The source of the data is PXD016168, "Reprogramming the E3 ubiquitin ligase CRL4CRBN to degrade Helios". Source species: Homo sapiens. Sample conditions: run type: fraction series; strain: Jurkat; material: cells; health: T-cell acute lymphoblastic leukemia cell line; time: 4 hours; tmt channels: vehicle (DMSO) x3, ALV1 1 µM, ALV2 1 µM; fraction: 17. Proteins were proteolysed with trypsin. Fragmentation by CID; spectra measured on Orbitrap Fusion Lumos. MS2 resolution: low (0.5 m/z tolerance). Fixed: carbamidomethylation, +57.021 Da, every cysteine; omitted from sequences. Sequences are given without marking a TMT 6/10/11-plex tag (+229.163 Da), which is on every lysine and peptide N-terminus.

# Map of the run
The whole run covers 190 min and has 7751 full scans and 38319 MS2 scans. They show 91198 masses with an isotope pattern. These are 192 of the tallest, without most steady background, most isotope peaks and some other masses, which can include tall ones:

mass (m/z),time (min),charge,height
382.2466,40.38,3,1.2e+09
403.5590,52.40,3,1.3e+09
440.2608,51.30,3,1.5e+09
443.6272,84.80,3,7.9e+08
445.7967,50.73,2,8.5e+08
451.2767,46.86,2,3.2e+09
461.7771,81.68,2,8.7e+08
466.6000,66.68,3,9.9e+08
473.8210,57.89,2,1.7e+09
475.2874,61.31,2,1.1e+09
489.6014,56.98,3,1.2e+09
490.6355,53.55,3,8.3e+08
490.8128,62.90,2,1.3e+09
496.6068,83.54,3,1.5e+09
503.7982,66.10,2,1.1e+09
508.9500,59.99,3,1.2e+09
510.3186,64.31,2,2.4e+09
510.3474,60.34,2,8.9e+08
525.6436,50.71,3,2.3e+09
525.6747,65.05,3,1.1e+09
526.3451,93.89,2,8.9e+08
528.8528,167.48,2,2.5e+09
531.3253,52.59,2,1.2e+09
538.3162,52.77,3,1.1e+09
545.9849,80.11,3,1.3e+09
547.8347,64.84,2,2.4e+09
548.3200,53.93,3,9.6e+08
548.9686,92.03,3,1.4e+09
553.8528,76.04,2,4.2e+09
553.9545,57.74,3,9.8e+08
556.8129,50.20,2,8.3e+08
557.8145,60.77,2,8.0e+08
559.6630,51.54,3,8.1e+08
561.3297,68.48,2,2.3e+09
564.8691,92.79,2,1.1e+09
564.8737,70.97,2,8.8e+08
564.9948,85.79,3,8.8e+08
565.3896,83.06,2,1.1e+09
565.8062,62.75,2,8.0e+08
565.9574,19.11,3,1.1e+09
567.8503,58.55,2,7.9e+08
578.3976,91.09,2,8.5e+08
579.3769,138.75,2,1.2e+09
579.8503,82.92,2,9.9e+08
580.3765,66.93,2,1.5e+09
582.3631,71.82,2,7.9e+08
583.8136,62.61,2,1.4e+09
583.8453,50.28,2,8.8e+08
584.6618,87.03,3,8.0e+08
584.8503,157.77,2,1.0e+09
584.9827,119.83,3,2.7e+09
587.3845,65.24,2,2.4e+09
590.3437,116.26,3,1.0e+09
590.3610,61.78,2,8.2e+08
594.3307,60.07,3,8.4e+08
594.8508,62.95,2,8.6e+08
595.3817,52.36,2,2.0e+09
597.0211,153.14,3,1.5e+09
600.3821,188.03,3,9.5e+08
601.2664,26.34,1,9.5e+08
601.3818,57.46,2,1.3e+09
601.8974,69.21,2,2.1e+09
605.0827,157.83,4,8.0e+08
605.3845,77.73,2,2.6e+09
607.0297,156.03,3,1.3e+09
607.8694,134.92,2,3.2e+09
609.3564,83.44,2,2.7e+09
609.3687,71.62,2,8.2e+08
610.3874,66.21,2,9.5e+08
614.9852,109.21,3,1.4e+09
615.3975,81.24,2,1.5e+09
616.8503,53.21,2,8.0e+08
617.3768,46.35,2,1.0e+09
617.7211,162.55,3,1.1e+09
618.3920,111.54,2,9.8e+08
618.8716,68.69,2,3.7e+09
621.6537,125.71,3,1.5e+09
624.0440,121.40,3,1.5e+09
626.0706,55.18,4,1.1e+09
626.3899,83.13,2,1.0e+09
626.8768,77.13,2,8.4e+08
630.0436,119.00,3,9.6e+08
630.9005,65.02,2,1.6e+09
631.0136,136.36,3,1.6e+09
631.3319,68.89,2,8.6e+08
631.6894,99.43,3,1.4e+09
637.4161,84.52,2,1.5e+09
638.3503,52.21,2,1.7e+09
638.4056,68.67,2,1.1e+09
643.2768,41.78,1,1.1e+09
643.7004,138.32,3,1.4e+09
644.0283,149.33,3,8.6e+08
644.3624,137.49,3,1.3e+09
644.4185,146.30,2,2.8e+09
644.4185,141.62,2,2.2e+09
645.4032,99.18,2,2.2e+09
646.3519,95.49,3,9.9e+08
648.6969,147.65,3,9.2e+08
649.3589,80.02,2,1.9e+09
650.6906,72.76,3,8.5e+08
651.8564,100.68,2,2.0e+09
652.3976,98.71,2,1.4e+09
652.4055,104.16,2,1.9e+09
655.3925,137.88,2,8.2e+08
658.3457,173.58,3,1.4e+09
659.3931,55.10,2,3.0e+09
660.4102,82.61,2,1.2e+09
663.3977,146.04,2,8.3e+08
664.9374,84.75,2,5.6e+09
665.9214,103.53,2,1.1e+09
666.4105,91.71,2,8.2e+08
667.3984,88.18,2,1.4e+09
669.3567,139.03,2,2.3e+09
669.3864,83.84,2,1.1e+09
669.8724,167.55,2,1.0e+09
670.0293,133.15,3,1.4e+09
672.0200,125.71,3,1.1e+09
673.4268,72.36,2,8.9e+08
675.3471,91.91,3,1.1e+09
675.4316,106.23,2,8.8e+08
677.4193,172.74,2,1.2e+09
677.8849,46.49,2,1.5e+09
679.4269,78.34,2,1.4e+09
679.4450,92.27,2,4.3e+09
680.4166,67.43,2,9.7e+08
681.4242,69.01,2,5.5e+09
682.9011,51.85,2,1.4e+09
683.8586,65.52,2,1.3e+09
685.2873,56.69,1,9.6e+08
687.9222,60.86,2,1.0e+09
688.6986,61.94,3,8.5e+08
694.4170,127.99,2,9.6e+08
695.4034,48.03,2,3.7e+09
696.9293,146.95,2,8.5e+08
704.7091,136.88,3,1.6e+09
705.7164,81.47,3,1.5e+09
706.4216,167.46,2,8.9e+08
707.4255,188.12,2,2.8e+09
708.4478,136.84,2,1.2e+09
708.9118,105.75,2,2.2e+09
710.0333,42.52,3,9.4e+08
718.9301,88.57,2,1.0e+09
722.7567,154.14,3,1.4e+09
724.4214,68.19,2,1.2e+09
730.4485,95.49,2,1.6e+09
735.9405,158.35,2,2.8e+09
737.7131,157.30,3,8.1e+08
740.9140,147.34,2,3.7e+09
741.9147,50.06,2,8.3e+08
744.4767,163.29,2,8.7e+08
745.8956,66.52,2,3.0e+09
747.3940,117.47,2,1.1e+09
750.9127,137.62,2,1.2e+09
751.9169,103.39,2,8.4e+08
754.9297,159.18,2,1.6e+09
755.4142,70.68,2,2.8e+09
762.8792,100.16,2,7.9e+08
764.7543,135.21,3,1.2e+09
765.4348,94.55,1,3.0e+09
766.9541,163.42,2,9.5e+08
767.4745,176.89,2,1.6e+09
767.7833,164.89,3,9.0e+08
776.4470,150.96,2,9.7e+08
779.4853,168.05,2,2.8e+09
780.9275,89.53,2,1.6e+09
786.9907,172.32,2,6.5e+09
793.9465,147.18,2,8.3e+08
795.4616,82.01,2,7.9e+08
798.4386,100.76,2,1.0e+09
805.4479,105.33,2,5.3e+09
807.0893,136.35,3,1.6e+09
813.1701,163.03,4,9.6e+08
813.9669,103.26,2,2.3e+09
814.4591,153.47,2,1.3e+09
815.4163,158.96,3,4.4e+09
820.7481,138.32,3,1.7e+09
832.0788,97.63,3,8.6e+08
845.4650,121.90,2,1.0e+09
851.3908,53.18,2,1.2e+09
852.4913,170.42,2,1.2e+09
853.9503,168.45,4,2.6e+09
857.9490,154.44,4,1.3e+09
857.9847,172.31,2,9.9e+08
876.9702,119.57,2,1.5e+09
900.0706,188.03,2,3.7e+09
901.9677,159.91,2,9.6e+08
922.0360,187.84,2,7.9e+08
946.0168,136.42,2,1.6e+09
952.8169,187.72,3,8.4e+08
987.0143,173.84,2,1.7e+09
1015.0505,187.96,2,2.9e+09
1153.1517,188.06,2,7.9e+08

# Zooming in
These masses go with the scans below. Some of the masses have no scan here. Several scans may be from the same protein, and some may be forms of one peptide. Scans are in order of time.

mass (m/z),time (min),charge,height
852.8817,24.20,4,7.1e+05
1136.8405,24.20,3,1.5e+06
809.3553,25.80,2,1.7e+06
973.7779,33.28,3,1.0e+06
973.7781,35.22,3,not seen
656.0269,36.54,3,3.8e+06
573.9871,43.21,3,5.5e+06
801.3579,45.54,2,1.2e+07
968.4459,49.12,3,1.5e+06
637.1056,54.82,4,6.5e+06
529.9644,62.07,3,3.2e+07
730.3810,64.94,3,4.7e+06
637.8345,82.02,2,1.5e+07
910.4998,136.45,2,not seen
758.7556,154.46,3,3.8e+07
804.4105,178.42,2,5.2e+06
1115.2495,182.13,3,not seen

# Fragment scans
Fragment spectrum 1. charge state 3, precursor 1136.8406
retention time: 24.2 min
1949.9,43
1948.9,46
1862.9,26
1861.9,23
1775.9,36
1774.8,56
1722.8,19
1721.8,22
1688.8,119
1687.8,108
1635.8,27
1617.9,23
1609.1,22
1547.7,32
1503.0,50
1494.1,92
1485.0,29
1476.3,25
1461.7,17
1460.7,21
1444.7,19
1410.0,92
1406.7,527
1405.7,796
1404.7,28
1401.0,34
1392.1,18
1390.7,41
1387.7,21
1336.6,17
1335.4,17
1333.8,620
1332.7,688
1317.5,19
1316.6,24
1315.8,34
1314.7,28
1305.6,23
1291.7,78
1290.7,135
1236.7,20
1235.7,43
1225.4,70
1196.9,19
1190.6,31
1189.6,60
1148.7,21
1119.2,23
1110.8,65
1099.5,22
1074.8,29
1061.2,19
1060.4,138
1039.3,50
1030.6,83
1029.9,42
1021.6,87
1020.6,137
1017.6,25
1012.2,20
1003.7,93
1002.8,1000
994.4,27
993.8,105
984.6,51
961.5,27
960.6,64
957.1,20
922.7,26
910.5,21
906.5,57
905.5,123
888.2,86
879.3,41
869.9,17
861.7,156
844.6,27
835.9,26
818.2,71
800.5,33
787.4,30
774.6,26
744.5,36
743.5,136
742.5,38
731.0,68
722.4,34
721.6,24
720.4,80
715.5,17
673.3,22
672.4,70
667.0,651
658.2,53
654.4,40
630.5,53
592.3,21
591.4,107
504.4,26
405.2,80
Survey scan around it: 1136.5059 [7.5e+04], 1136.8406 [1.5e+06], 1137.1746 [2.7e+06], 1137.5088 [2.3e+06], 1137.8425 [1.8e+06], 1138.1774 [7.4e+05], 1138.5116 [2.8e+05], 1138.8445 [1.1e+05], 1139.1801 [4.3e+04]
Peptide call: TQGNIGCGGDTDPGQSSSQPSQDGQESVTER [very strong, 99%]
From: Mediator of RNA polymerase II transcription subunit 13-like (MED13L, Q71F56)
Fragment matches:
y3	405.2
y4	504.4
y5	591.4
y5 13C	592.3
b4	630.5
y12^2	667.0
y6	720.4
y13^2	731.0
b5	743.5
b5 13C	744.5
b6	800.5
y15^2	818.2
b15^2	844.6
y16^2	861.7
b16^2	888.2
y8	905.5
y8 13C	906.5
b7	960.6
b7 13C	961.5
y19-H2O^2	993.8
y19^2	1002.8
b8	1017.6
y9	1020.6
y9 13C	1021.6
y20^2	1060.4
y10	1148.7
b10	1189.6
b10 13C	1190.6
y11	1235.7
y11 13C	1236.7
b11	1290.7
b11 13C	1291.7
y12-H2O	1314.7
y12	1332.7
b12-H2O	1387.7
b12	1405.7
b12 13C	1406.7
b26^2	1410.0
y13	1460.7
y13 13C	1461.7
b28-H2O^2 or b28-NH3^2	1494.1
y14	1547.7
b15	1687.8
b15 13C	1688.8
y16	1721.8
y16 13C	1722.8
b16	1774.8
b16 13C	1775.9
b17	1861.9
b17 13C	1862.9
b18	1948.9
b18 13C	1949.9

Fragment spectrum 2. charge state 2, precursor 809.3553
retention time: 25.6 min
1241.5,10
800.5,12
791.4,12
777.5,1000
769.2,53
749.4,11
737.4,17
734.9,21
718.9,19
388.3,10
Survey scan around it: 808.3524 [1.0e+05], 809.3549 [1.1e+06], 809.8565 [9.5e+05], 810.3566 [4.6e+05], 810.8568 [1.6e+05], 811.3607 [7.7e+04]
Peptide call: M[+15.9949]CQFCEEAAAR [weak, 60%]
From: Phosphatidylinositol 4,5-bisphosphate 3-kinase catalytic subunit delta isoform (PIK3CD, O00329), if the peptide is right
Fragment matches:
y4	388.3

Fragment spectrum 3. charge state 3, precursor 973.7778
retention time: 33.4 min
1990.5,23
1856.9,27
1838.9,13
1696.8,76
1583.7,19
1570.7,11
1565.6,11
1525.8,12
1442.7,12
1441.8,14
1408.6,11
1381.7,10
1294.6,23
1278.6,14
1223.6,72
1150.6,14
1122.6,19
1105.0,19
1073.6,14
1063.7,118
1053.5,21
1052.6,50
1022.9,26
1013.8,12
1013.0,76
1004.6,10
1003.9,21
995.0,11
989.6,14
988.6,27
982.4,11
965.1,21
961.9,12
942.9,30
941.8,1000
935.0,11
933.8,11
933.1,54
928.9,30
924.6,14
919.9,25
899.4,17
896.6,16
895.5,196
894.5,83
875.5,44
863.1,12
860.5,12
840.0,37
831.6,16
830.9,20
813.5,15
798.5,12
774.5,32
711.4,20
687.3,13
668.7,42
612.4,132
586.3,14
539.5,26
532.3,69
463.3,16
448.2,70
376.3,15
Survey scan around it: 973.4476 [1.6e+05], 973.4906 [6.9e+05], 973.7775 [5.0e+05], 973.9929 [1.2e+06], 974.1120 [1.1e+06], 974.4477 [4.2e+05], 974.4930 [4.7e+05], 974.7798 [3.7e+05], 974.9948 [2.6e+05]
Peptide call: GGAGNTSTSCGDSN[+0.9840]SICPAPSTM[+15.9949]SK [strong, 95%]
From: Ribose-5-phosphate isomerase (RPIA, P49247)
Fragment matches:
y6^2	448.2
y8^2	532.3
y9^2	612.4
b7	774.5
b16-H2O^2	840.0
b8	875.5
y6	895.5
y6 13C	896.6
b17-H2O^2	919.9
b17^2	928.9
b19-H2O^2	1003.9
b19^2	1013.0
y17^2	1022.9
b20-H2O^2	1052.6
y8	1063.7
y9	1223.6
b12	1294.6
b13	1381.7
b15	1583.7
b16	1696.8
b17	1856.9

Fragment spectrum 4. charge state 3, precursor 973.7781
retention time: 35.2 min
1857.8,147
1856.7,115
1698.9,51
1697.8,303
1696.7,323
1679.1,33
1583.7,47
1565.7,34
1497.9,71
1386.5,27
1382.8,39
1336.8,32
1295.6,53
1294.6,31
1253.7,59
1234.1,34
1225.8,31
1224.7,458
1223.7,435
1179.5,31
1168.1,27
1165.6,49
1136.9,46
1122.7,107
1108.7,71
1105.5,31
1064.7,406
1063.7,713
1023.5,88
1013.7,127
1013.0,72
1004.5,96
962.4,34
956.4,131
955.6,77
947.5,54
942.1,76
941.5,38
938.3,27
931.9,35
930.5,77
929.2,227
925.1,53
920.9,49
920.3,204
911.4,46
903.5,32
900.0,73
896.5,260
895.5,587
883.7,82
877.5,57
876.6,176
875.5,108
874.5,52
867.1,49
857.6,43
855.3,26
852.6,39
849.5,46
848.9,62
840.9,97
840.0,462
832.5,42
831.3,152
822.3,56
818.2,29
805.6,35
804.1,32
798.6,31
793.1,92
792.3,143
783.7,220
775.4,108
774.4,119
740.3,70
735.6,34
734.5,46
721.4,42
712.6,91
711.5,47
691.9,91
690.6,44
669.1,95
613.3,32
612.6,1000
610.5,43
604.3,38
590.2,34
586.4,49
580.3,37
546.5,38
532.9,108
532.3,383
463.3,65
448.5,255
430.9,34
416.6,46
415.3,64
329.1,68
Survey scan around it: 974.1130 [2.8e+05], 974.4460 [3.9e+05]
Same precursor as scan 3, but 2 min later. Recurring here: that scan's b17^2, b19^2, y6, y6^2, y8, y8^2, y9 and y9^2.
Peptide call: GGAGNTSTSCGDSN[+0.9840]SICPAPSTM[+15.9949]SK [moderate, 75%]
From: Ribose-5-phosphate isomerase (RPIA, P49247), if the peptide is right
Fragment matches:
b3	415.3
y6^2	448.5
y2	463.3
y8^2	532.3
b5	586.4
y9^2	612.6
y10^2	669.1
y4	711.5
y11^2	712.6
b7	774.4
b15^2	792.3
y5	798.6
b16-H2O^2	840.0
b16^2	848.9
b8	875.5
y6	895.5
y6 13C	896.5
b17^2	929.2
b9	962.4
b19^2	1013.0
y8	1063.7
y8 13C	1064.7
b10	1122.7
b11	1179.5
y9	1223.7
y21^2	1224.7
b12	1294.6
y10	1336.8
b15-H2O	1565.7
b15	1583.7
b16	1696.7
b16 13C	1697.8
b17	1856.7
b17 13C	1857.8

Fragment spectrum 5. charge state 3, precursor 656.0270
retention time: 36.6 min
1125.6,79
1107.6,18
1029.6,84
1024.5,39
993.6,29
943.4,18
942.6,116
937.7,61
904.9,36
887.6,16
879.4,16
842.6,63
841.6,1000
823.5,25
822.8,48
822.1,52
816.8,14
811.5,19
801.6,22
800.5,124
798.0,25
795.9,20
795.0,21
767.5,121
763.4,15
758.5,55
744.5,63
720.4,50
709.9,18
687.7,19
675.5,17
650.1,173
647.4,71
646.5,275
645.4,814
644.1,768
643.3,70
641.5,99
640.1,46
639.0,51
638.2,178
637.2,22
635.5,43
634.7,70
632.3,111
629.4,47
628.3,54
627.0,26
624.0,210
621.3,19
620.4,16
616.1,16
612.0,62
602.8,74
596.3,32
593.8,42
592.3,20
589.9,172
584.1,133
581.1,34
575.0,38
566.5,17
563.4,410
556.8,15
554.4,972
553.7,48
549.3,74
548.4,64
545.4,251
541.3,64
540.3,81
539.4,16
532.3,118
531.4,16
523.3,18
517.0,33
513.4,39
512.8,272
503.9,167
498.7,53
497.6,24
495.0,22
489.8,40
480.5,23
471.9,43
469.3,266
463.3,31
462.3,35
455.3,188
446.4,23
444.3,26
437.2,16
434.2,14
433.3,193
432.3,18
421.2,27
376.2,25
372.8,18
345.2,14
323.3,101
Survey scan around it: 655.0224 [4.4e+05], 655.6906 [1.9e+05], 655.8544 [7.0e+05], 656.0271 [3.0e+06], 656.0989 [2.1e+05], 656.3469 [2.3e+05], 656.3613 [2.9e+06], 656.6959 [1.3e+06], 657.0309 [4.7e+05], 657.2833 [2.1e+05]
Peptide call: DVTTPGHSTPVPDGK [very strong, 99%]
From: Mediator of RNA polymerase II transcription subunit 13-like (MED13L, Q71F56)
Fragment matches:
y4^2	323.3
y2	433.3
y2 13C	434.2
b2	444.3
b7^2	469.3
y7^2	471.9
b8-H2O^2	503.9
b8^2	512.8
b3	545.4
y3	548.4
b9-H2O^2	554.4
b9^2	563.4
y9^2	584.1
y4	645.4
prec-H2O^3	650.1
y5	744.5
b13^2	767.5
b6	800.5
b6 13C	801.6
y6	841.6
y6 13C	842.6
b7	937.7
y7	942.6
y7 13C	943.4
b8	1024.5
y8	1029.6
b9	1125.6

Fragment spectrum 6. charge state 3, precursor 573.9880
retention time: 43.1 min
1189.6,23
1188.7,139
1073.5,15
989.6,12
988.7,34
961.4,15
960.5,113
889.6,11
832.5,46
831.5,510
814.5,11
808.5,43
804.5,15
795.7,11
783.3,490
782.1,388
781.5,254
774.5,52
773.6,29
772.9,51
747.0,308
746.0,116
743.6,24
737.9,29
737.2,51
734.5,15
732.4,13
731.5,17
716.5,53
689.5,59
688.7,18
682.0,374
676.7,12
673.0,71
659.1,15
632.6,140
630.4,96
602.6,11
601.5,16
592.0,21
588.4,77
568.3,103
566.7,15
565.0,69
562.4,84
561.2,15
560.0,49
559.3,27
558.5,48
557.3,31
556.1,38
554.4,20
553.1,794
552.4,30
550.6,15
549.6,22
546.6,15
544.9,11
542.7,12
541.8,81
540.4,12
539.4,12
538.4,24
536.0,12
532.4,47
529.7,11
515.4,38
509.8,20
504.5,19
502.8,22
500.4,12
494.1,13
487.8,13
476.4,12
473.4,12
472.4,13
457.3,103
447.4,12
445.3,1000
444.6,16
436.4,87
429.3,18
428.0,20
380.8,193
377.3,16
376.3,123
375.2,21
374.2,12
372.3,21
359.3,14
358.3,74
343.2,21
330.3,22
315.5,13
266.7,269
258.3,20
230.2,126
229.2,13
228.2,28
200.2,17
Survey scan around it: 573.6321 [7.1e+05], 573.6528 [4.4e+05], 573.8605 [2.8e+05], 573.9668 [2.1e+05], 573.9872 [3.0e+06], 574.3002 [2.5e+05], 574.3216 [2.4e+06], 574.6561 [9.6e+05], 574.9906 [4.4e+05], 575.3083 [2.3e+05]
Peptide call: QVMQDELDRK [very strong, 99%]
From: Unconventional myosin-Va (MYO5A, Q9Y4I1)
Fragment matches:
y2^2	266.7
a1	330.3
y1	376.3
y1 13C	377.3
y4^2	380.8
y5-H2O^2	436.4
y5^2	445.3
b2	457.3
y6^2	502.8
y2-NH3	515.4
y2	532.4
prec-H2O^3	568.3
b3	588.4
y3-NH3	630.4
y8^2	632.6
y9^2	682.0
b4	716.5
y4-NH3	743.6
b5	831.5
b5 13C	832.5
b6	960.5
b6 13C	961.4
b8	1188.7
b8 13C	1189.6

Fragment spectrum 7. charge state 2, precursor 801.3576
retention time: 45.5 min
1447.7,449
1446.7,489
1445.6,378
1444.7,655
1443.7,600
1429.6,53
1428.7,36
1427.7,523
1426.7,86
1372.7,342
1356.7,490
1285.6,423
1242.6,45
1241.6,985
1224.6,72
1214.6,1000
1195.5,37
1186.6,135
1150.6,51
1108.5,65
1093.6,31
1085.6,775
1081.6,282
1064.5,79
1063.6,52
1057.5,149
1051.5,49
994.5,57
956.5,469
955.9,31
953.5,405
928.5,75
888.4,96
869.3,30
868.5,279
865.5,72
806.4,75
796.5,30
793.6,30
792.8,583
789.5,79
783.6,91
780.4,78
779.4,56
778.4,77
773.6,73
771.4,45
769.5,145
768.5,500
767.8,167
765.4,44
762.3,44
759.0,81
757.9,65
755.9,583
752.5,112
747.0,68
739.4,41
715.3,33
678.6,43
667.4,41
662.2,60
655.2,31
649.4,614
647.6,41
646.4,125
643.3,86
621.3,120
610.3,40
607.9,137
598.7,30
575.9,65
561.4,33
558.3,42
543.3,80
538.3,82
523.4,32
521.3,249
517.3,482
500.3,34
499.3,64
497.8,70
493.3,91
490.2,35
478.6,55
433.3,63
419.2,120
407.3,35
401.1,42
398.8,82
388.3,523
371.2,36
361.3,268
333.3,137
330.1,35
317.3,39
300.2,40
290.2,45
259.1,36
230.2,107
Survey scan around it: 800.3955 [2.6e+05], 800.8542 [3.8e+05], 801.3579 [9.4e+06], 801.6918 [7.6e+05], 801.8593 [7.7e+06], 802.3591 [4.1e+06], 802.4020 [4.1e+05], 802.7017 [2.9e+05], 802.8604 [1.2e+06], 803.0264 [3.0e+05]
Peptide call: MCQFCEEAAAR [very strong, 99%]
From: Phosphatidylinositol 4,5-bisphosphate 3-kinase catalytic subunit delta isoform (PIK3CD, O00329)
Fragment matches:
y3-NH3	300.2
y3	317.3
a1	333.3
b1	361.3
y4-NH3	371.2
y4	388.3
a2	493.3
y5-H2O	499.3
y5	517.3
b2	521.3
y10^2 or a3	621.3
y6	646.4
b3	649.4
a4	768.5
b4-H2O	778.4
y7-NH3	789.5
prec-H2O^2	792.8
b4	796.5
y7	806.4
a5	928.5
y8	953.5
b5	956.5
a6	1057.5
y9-H2O	1063.6
y9-NH3	1064.5
y9	1081.6
b6	1085.6
a7	1186.6
b7	1214.6
y10-NH3	1224.6
y10	1241.6
y10 13C	1242.6
b8	1285.6
b9	1356.7
b10	1427.7
b10 13C	1428.7

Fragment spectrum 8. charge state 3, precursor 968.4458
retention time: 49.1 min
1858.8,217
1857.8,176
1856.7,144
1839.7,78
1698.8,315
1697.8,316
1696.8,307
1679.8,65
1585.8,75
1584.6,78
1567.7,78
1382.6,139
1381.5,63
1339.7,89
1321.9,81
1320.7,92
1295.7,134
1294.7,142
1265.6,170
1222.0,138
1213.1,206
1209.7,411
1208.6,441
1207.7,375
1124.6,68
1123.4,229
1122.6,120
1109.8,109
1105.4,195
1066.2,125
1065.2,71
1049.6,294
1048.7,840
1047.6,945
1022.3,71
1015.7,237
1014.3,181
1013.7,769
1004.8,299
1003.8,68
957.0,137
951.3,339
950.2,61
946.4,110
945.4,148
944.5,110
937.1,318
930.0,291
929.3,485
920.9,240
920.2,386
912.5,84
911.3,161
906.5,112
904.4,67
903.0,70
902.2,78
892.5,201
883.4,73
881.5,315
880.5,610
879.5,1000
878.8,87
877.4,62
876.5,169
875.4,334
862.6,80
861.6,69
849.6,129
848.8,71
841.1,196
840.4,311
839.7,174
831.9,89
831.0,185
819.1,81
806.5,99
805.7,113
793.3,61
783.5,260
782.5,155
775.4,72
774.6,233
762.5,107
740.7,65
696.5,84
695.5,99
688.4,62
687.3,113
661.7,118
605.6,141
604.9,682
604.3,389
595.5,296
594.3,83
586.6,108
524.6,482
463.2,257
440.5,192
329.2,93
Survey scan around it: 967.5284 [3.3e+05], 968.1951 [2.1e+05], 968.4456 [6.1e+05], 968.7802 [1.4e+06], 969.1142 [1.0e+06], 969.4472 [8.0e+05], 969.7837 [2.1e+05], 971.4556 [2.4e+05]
Compared with scan 3, this peptide measures about 16.00 Da lighter. Shared peaks include that scan's b16, b17 and b17^2. Moved by the same mass, divided by the ion's charge: scan 3's y6 to 879.5, y6^2 to 440.5, y8 to 1047.6, y8^2 to 524.6, y9 to 1207.7.
Peptide call: GGAGN[+0.9840]TSTSCGDSNSICPAPSTMSK [weak, 55%]; GGAGNTSTSCGDSN[+0.9840]SICPAPSTMSK [very weak, 30%]
From: Ribose-5-phosphate isomerase (RPIA, P49247)
Fragment matches under the best match:
y6^2	440.5
y2	463.2
y8^2	524.6
y3	594.3
y9^2	604.3
y4	695.5
y5	782.5
b15-H2O^2	783.5
b16^2	848.8
y6-H2O	861.6
y14^2	862.6
y6	879.5
y6 13C	880.5
b17-H2O^2	920.2
b17^2	929.3
b9-H2O	945.4
b9-H2O 13C	946.4
y17^2	1014.3
y8	1047.6
y18^2	1065.2
b10	1123.4
b10 13C	1124.6
y9	1207.7
y10	1320.7
y10 13C	1321.9
b13	1382.6
b16-NH3	1679.8
b16	1696.8
b16 13C	1697.8
b17-NH3	1839.7
b17	1856.7
b17 13C	1857.8

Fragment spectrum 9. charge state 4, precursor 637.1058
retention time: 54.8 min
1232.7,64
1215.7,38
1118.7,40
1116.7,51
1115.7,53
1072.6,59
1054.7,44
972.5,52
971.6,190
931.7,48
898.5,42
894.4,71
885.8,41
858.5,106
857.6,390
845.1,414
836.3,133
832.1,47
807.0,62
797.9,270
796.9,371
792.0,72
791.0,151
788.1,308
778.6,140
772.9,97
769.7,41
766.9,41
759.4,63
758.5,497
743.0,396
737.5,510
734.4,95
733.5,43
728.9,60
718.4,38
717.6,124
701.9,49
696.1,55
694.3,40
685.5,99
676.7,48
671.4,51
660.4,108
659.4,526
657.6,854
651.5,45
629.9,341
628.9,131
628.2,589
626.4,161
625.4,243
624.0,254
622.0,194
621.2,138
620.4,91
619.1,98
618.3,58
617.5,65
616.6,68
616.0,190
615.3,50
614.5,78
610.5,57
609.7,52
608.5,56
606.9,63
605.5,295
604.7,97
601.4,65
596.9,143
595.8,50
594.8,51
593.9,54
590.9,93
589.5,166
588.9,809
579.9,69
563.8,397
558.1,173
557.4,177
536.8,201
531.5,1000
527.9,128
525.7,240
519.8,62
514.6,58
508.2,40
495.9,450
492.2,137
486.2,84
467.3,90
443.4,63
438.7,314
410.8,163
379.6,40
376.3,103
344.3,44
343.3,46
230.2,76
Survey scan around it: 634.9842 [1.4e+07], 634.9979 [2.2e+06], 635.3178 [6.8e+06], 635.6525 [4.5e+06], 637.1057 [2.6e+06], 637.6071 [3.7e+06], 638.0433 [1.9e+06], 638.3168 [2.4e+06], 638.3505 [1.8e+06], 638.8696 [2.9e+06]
Peptide call: NVTDVVNTCHDAGISKK [very strong, 99%]
From: RNA-splicing ligase RtcB homolog (RTCB, Q9Y3I0)
Fragment matches:
y1	376.3
y3^2	410.8
y8^3	438.7
b2	443.4
y4^2	467.3
y9^3	492.2
y5^2	495.9
b8-H2O^2	527.9
y6^2	531.5
b8^2	536.8
y11^3	563.8
y7^2	588.9
y12^3	596.9
y13^3	629.9
y8^2	657.6
b4	659.4
b4 13C	660.4
b10^2	685.5
y2	733.5
y9^2	737.5
b11^2	743.0
b5	758.5
b5 13C	759.4
b12^2	778.6
y10^2	788.1
b13^2	807.0
y11-H2O^2	836.3
y11^2	845.1
b6	857.6
b6 13C	858.5
b7	971.6
b7 13C	972.5
b8-H2O	1054.7
b8	1072.6
b9	1232.7

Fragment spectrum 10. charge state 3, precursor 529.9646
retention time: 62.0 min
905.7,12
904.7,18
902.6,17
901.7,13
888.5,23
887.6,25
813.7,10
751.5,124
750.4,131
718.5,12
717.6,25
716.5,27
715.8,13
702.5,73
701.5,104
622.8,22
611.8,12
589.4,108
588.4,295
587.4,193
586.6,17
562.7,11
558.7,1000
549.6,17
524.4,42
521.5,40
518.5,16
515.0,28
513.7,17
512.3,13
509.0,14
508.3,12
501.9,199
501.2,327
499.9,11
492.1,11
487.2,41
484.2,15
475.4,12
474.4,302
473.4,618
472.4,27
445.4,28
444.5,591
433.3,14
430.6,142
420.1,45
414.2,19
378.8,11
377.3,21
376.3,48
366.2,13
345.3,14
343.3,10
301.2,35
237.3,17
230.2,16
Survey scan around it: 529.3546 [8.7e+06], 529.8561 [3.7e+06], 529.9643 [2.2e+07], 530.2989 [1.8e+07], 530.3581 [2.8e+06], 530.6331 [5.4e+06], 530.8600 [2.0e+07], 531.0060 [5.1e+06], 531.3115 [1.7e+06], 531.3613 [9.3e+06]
Peptide call: DLEYHLDPK [very strong, 99%]
From: Unconventional myosin-Va (MYO5A, Q9Y4I1)
Fragment matches:
y1	376.3
y5^2	420.1
b5^2	444.5
y2	473.4
b6^2 or y6^2	501.2
b7^2	558.7
b3	587.4
y3	588.4
y3 13C	589.4
y4	701.5
b4	750.4
b5	887.6

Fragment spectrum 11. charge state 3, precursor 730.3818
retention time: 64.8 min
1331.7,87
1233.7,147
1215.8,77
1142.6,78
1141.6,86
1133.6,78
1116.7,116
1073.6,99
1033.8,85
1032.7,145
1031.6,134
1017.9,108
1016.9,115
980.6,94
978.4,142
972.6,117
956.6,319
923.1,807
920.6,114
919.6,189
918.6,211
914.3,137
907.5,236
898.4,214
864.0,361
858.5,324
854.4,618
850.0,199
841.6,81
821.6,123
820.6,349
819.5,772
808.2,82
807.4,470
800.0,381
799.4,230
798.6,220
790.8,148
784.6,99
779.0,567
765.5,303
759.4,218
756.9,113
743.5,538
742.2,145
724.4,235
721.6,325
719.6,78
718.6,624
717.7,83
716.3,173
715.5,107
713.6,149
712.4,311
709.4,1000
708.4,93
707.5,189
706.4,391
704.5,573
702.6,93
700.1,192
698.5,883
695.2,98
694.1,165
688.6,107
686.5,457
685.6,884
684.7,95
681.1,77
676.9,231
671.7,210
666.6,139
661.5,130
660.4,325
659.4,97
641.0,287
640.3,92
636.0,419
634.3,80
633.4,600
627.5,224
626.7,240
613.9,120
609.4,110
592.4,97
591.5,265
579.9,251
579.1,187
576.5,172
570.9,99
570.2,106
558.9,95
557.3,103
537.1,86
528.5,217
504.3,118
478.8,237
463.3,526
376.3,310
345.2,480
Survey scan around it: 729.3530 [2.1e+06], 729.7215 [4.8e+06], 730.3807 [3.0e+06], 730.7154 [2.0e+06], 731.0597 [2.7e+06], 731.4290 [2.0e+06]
Against scan 9, this peptide measures about 356.27 Da lighter. Shared peaks include scan 9's b11^2, b12^2, b13^2 and y1. Moved by the same mass, divided by the ion's charge: scan 9's y9^2 to 558.9 (y8^2 here), y11^2 to 666.6 (y10^2 here).
Peptide call: N[+0.9840]VTDVVNTCHDAGISK [very strong, 98%]
From: RNA-splicing ligase RtcB homolog (RTCB, Q9Y3I0)
Fragment matches:
b1	345.2
y1	376.3
y2	463.3
y7^2	478.8
y8^2	558.9
y3	576.5
y9^2	609.4
y4	633.4
y4 13C	634.3
b4	660.4
b4 13C	661.5
y10^2	666.6
y5	704.5
b11^2	743.5
b5	759.4
y12^2	765.5
b12^2	779.0
b13^2	807.4
y6	819.5
y6 13C	820.6
b6	858.5
b14^2	864.0
b15^2	907.5
y15^2	923.1
y7	956.6
b7	972.6
b8	1073.6
y8	1116.7
b9-H2O	1215.8
b9	1233.7
y10	1331.7

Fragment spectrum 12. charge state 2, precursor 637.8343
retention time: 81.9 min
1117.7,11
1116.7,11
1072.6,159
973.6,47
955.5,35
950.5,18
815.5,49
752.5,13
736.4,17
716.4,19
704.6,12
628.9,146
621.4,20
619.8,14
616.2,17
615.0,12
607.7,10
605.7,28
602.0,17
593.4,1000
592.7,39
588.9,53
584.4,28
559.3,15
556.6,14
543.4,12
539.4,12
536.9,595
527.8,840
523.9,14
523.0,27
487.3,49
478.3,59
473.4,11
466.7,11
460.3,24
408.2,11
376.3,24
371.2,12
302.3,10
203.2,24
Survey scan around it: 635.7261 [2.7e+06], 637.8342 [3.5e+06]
Peptide call: DPNCVGTVLA [strong, 85%]
From: DAZ-associated protein 1 (DAZAP1, Q96EP5)
Fragment matches:
y2	203.2
y3	302.3
y5	460.3
prec-H2O^2	628.9
b7-H2O	955.5
b7	973.6
b8	1072.6

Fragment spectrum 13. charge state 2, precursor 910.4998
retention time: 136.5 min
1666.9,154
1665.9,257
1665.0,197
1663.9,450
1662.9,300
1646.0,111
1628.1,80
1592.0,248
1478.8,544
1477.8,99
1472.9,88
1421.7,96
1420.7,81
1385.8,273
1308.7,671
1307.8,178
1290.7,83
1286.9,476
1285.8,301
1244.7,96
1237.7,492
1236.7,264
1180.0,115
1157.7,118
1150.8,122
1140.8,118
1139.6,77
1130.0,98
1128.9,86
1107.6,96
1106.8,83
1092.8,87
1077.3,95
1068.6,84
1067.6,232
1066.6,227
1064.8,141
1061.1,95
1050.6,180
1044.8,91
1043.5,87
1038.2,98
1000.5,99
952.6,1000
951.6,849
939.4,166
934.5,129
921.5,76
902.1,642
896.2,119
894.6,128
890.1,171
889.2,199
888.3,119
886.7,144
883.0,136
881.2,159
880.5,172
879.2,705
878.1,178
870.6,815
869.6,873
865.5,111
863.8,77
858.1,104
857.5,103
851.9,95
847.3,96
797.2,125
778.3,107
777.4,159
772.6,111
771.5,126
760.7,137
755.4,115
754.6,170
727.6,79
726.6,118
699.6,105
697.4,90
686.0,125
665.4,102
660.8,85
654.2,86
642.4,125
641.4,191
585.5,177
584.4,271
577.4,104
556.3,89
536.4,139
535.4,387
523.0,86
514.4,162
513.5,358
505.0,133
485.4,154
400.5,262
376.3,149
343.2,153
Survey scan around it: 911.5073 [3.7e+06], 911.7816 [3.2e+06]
Peptide call: LGLAGIDSSLEVSSSR [very strong, 99%]
From: Mediator of RNA polymerase II transcription subunit 13-like (MED13L, Q71F56)
Fragment matches:
b1	343.2
b2	400.5
a3	485.4
b3	513.5
b3 13C	514.4
y5	535.4
y5 13C	536.4
b4	584.4
b5	641.4
a6	726.6
b6	754.6
y7	777.4
b7	869.6
y9-NH3	934.5
y9	951.6
y10	1066.6
b10-NH3	1139.6
y12	1236.7
b11	1285.8
y13-NH3	1290.7
y13	1307.8
y14	1420.7
y15	1477.8
b15-H2O	1628.1
b15	1646.0

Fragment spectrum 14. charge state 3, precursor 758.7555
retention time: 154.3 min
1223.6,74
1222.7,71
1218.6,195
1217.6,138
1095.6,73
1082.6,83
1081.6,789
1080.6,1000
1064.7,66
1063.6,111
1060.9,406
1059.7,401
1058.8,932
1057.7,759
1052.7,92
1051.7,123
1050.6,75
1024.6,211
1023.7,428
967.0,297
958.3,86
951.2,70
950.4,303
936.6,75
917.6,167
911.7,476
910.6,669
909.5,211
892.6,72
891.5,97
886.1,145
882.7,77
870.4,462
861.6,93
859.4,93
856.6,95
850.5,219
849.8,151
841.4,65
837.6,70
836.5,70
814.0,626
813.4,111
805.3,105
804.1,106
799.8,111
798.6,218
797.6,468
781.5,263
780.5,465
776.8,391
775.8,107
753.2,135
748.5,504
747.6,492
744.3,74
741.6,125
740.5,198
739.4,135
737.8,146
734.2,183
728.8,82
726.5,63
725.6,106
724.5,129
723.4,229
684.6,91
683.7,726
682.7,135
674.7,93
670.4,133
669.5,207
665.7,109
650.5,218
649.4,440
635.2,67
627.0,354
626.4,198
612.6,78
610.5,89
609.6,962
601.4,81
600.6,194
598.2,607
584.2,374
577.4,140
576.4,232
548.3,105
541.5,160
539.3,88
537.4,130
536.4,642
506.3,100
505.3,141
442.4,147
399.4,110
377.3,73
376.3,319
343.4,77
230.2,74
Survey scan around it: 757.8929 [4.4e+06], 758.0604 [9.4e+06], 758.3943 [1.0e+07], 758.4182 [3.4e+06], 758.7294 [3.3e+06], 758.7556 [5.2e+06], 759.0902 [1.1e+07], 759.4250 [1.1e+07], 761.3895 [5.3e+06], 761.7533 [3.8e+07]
Peptide call: LVVQAGLFHGNEMLCK [very strong, 99%]
From: Phosphatidylinositol 4,5-bisphosphate 3-kinase catalytic subunit delta isoform (PIK3CD, O00329)
Fragment matches:
b1	343.4
y1	376.3
y1 13C	377.3
b2	442.4
y2	536.4
y2 13C	537.4
b3	541.5
b9^2	598.2
y8^2	609.6
b10^2	626.4
y3	649.4
y3 13C	650.5
b4	669.5
b11^2	683.7
b5	740.5
y4	780.5
y4 13C	781.5
b6	797.6
b6 13C	798.6
b14^2	870.4
a7	882.7
y5-H2O	891.5
y5	909.5
b7	910.6
b7 13C	911.7
b15^2	950.4
y6	1023.7
y6 13C	1024.6
b8	1057.7
y7-NH3	1063.6
y7-NH3 13C	1064.7
y7	1080.6
y7 13C	1081.6
y8	1217.6

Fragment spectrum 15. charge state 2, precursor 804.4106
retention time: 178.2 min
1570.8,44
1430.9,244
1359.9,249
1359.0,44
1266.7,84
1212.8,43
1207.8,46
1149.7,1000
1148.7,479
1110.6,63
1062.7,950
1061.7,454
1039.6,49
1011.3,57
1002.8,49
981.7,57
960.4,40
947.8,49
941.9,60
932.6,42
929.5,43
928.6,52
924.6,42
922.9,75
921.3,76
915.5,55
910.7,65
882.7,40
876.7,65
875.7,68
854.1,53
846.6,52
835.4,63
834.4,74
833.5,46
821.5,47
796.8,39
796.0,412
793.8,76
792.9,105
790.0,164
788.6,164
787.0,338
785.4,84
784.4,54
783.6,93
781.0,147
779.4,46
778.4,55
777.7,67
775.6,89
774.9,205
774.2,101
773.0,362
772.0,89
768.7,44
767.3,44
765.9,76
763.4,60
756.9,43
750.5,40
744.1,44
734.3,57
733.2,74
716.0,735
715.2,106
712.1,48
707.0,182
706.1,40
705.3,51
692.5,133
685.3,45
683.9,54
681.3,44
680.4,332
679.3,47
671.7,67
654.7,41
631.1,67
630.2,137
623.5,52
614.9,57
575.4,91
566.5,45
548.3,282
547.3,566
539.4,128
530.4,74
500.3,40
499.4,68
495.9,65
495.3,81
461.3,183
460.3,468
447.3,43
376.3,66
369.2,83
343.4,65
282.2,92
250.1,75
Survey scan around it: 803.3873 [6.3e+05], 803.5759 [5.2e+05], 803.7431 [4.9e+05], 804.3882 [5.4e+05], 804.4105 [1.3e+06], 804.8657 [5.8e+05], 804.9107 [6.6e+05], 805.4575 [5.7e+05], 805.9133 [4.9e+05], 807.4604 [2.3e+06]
Peptide call: IGVGAM[+15.9949]TWSPLAC [very strong, 99%]
From: Voltage-gated potassium channel subunit beta-2 (KCNAB2, Q13303) (or a close relative)
Fragment matches:
y2	250.1
b1	343.4
y4	460.3
y4 13C	461.3
b3	499.4
y5-NH3	530.4
y5	547.3
y7	834.4
b7	875.7
b8	1061.7
b9	1148.7

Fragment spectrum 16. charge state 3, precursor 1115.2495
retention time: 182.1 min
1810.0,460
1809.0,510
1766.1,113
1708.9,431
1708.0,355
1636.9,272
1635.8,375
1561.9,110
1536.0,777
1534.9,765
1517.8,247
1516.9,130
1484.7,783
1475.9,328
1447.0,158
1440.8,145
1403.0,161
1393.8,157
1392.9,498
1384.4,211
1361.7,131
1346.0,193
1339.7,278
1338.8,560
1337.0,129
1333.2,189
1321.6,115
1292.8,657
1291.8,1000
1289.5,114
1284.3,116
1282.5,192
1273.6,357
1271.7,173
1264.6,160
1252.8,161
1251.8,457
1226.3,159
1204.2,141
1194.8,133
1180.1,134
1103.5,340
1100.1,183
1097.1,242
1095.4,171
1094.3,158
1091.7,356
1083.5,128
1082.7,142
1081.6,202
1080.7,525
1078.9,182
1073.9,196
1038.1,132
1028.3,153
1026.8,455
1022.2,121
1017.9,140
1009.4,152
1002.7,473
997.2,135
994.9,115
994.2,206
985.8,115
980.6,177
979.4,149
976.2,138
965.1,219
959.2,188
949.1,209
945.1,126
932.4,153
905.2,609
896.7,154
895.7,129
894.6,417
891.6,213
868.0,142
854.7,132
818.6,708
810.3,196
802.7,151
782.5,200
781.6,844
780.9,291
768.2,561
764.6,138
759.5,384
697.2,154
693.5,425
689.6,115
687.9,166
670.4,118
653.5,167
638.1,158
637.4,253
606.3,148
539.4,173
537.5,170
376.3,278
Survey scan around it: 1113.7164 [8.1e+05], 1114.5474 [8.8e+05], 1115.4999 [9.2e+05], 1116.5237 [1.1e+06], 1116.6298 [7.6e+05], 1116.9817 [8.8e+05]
Peptide call: AYAASPTSITVTWETPVSGNGEIQNYK isolated at M+1 [strong, 90%]; AYAASPTSITVTWETPVSGN[+0.9840]GEIQNYK [very weak, 5%]
From: Neogenin (NEO1, Q92859)
Fragment matches under the best match:
y1	376.3
y2	539.4
b4	606.3
y3	653.5
b5	693.5
y12^2	768.2
y4	781.6
y4 13C	782.5
y13^2	818.6
b14^2	854.7
b7	891.6
y5	894.6
y5 13C	895.7
b15^2	905.2
y15^2	976.2
b17-H2O^2	994.2
y16^2	1026.8
y7	1080.7
y7 13C	1081.6
b9	1091.7
y8	1194.8
y9	1251.8
y9 13C	1252.8
b11	1291.8
b11 13C	1292.8
b24-H2O^2	1337.0
y10	1338.8
y10 13C	1339.7
b24^2	1346.0
b12	1392.9
b12 13C	1393.8
b25^2	1403.0
b26^2	1484.7
y12-H2O	1516.9
y12	1534.9
y12 13C	1536.0
y13	1635.8
y13 13C	1636.9
b14	1708.0
b14 13C	1708.9
b15	1809.0
b15 13C	1810.0

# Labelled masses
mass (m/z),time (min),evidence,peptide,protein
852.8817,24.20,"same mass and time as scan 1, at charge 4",TQGNIGCGGDTDPGQSSSQPSQDGQESVTER,MED13L
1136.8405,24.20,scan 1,TQGNIGCGGDTDPGQSSSQPSQDGQESVTER,MED13L
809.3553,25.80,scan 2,M[+15.9949]CQFCEEAAAR (uncertain),"PIK3CD, if the peptide is right"
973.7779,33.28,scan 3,GGAGNTSTSCGDSN[+0.9840]SICPAPSTM[+15.9949]SK,RPIA
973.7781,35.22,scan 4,GGAGNTSTSCGDSN[+0.9840]SICPAPSTM[+15.9949]SK (uncertain),"RPIA, if the peptide is right"
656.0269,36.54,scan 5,DVTTPGHSTPVPDGK,MED13L
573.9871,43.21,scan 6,QVMQDELDRK,MYO5A
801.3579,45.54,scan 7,MCQFCEEAAAR,PIK3CD
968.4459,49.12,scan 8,GGAGN[+0.9840]TSTSCGDSNSICPAPSTMSK (site uncertain),RPIA
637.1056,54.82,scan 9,NVTDVVNTCHDAGISKK,RTCB
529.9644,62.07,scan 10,DLEYHLDPK,MYO5A
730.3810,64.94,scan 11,N[+0.9840]VTDVVNTCHDAGISK,RTCB
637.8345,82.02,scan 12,DPNCVGTVLA,DAZAP1
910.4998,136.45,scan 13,LGLAGIDSSLEVSSSR,MED13L
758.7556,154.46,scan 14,LVVQAGLFHGNEMLCK,PIK3CD
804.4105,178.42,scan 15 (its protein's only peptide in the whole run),IGVGAM[+15.9949]TWSPLAC,KCNAB2 (or a close relative) (rests on one peptide)
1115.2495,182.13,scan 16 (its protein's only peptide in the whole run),AYAASPTSITVTWETPVSGNGEIQNYK isolated at M+1,NEO1 (rests on one peptide)

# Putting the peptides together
- Scans 1, 5 and 13: 3 peptides of Mediator of RNA polymerase II transcription subunit 13-like (MED13L, Q71F56). These scans cover residues 508-523, 755-769 and 1626-1656 of its 2210 residues.
- Scans 6 and 10: 2 peptides of Unconventional myosin-Va (MYO5A, Q9Y4I1). These scans cover residues 47-55 and 1170-1179 of its 1855 residues.
- Scans 7 and 14: 2 peptides of Phosphatidylinositol 4,5-bisphosphate 3-kinase catalytic subunit delta isoform (PIK3CD, O00329). These scans cover residues 143-153 and 341-356 of its 1044 residues. Scan 2 may belong here too.
- Scans 9 and 11: 2 peptides of RNA-splicing ligase RtcB homolog (RTCB, Q9Y3I0). These scans cover residues 477-493 of its 505 residues.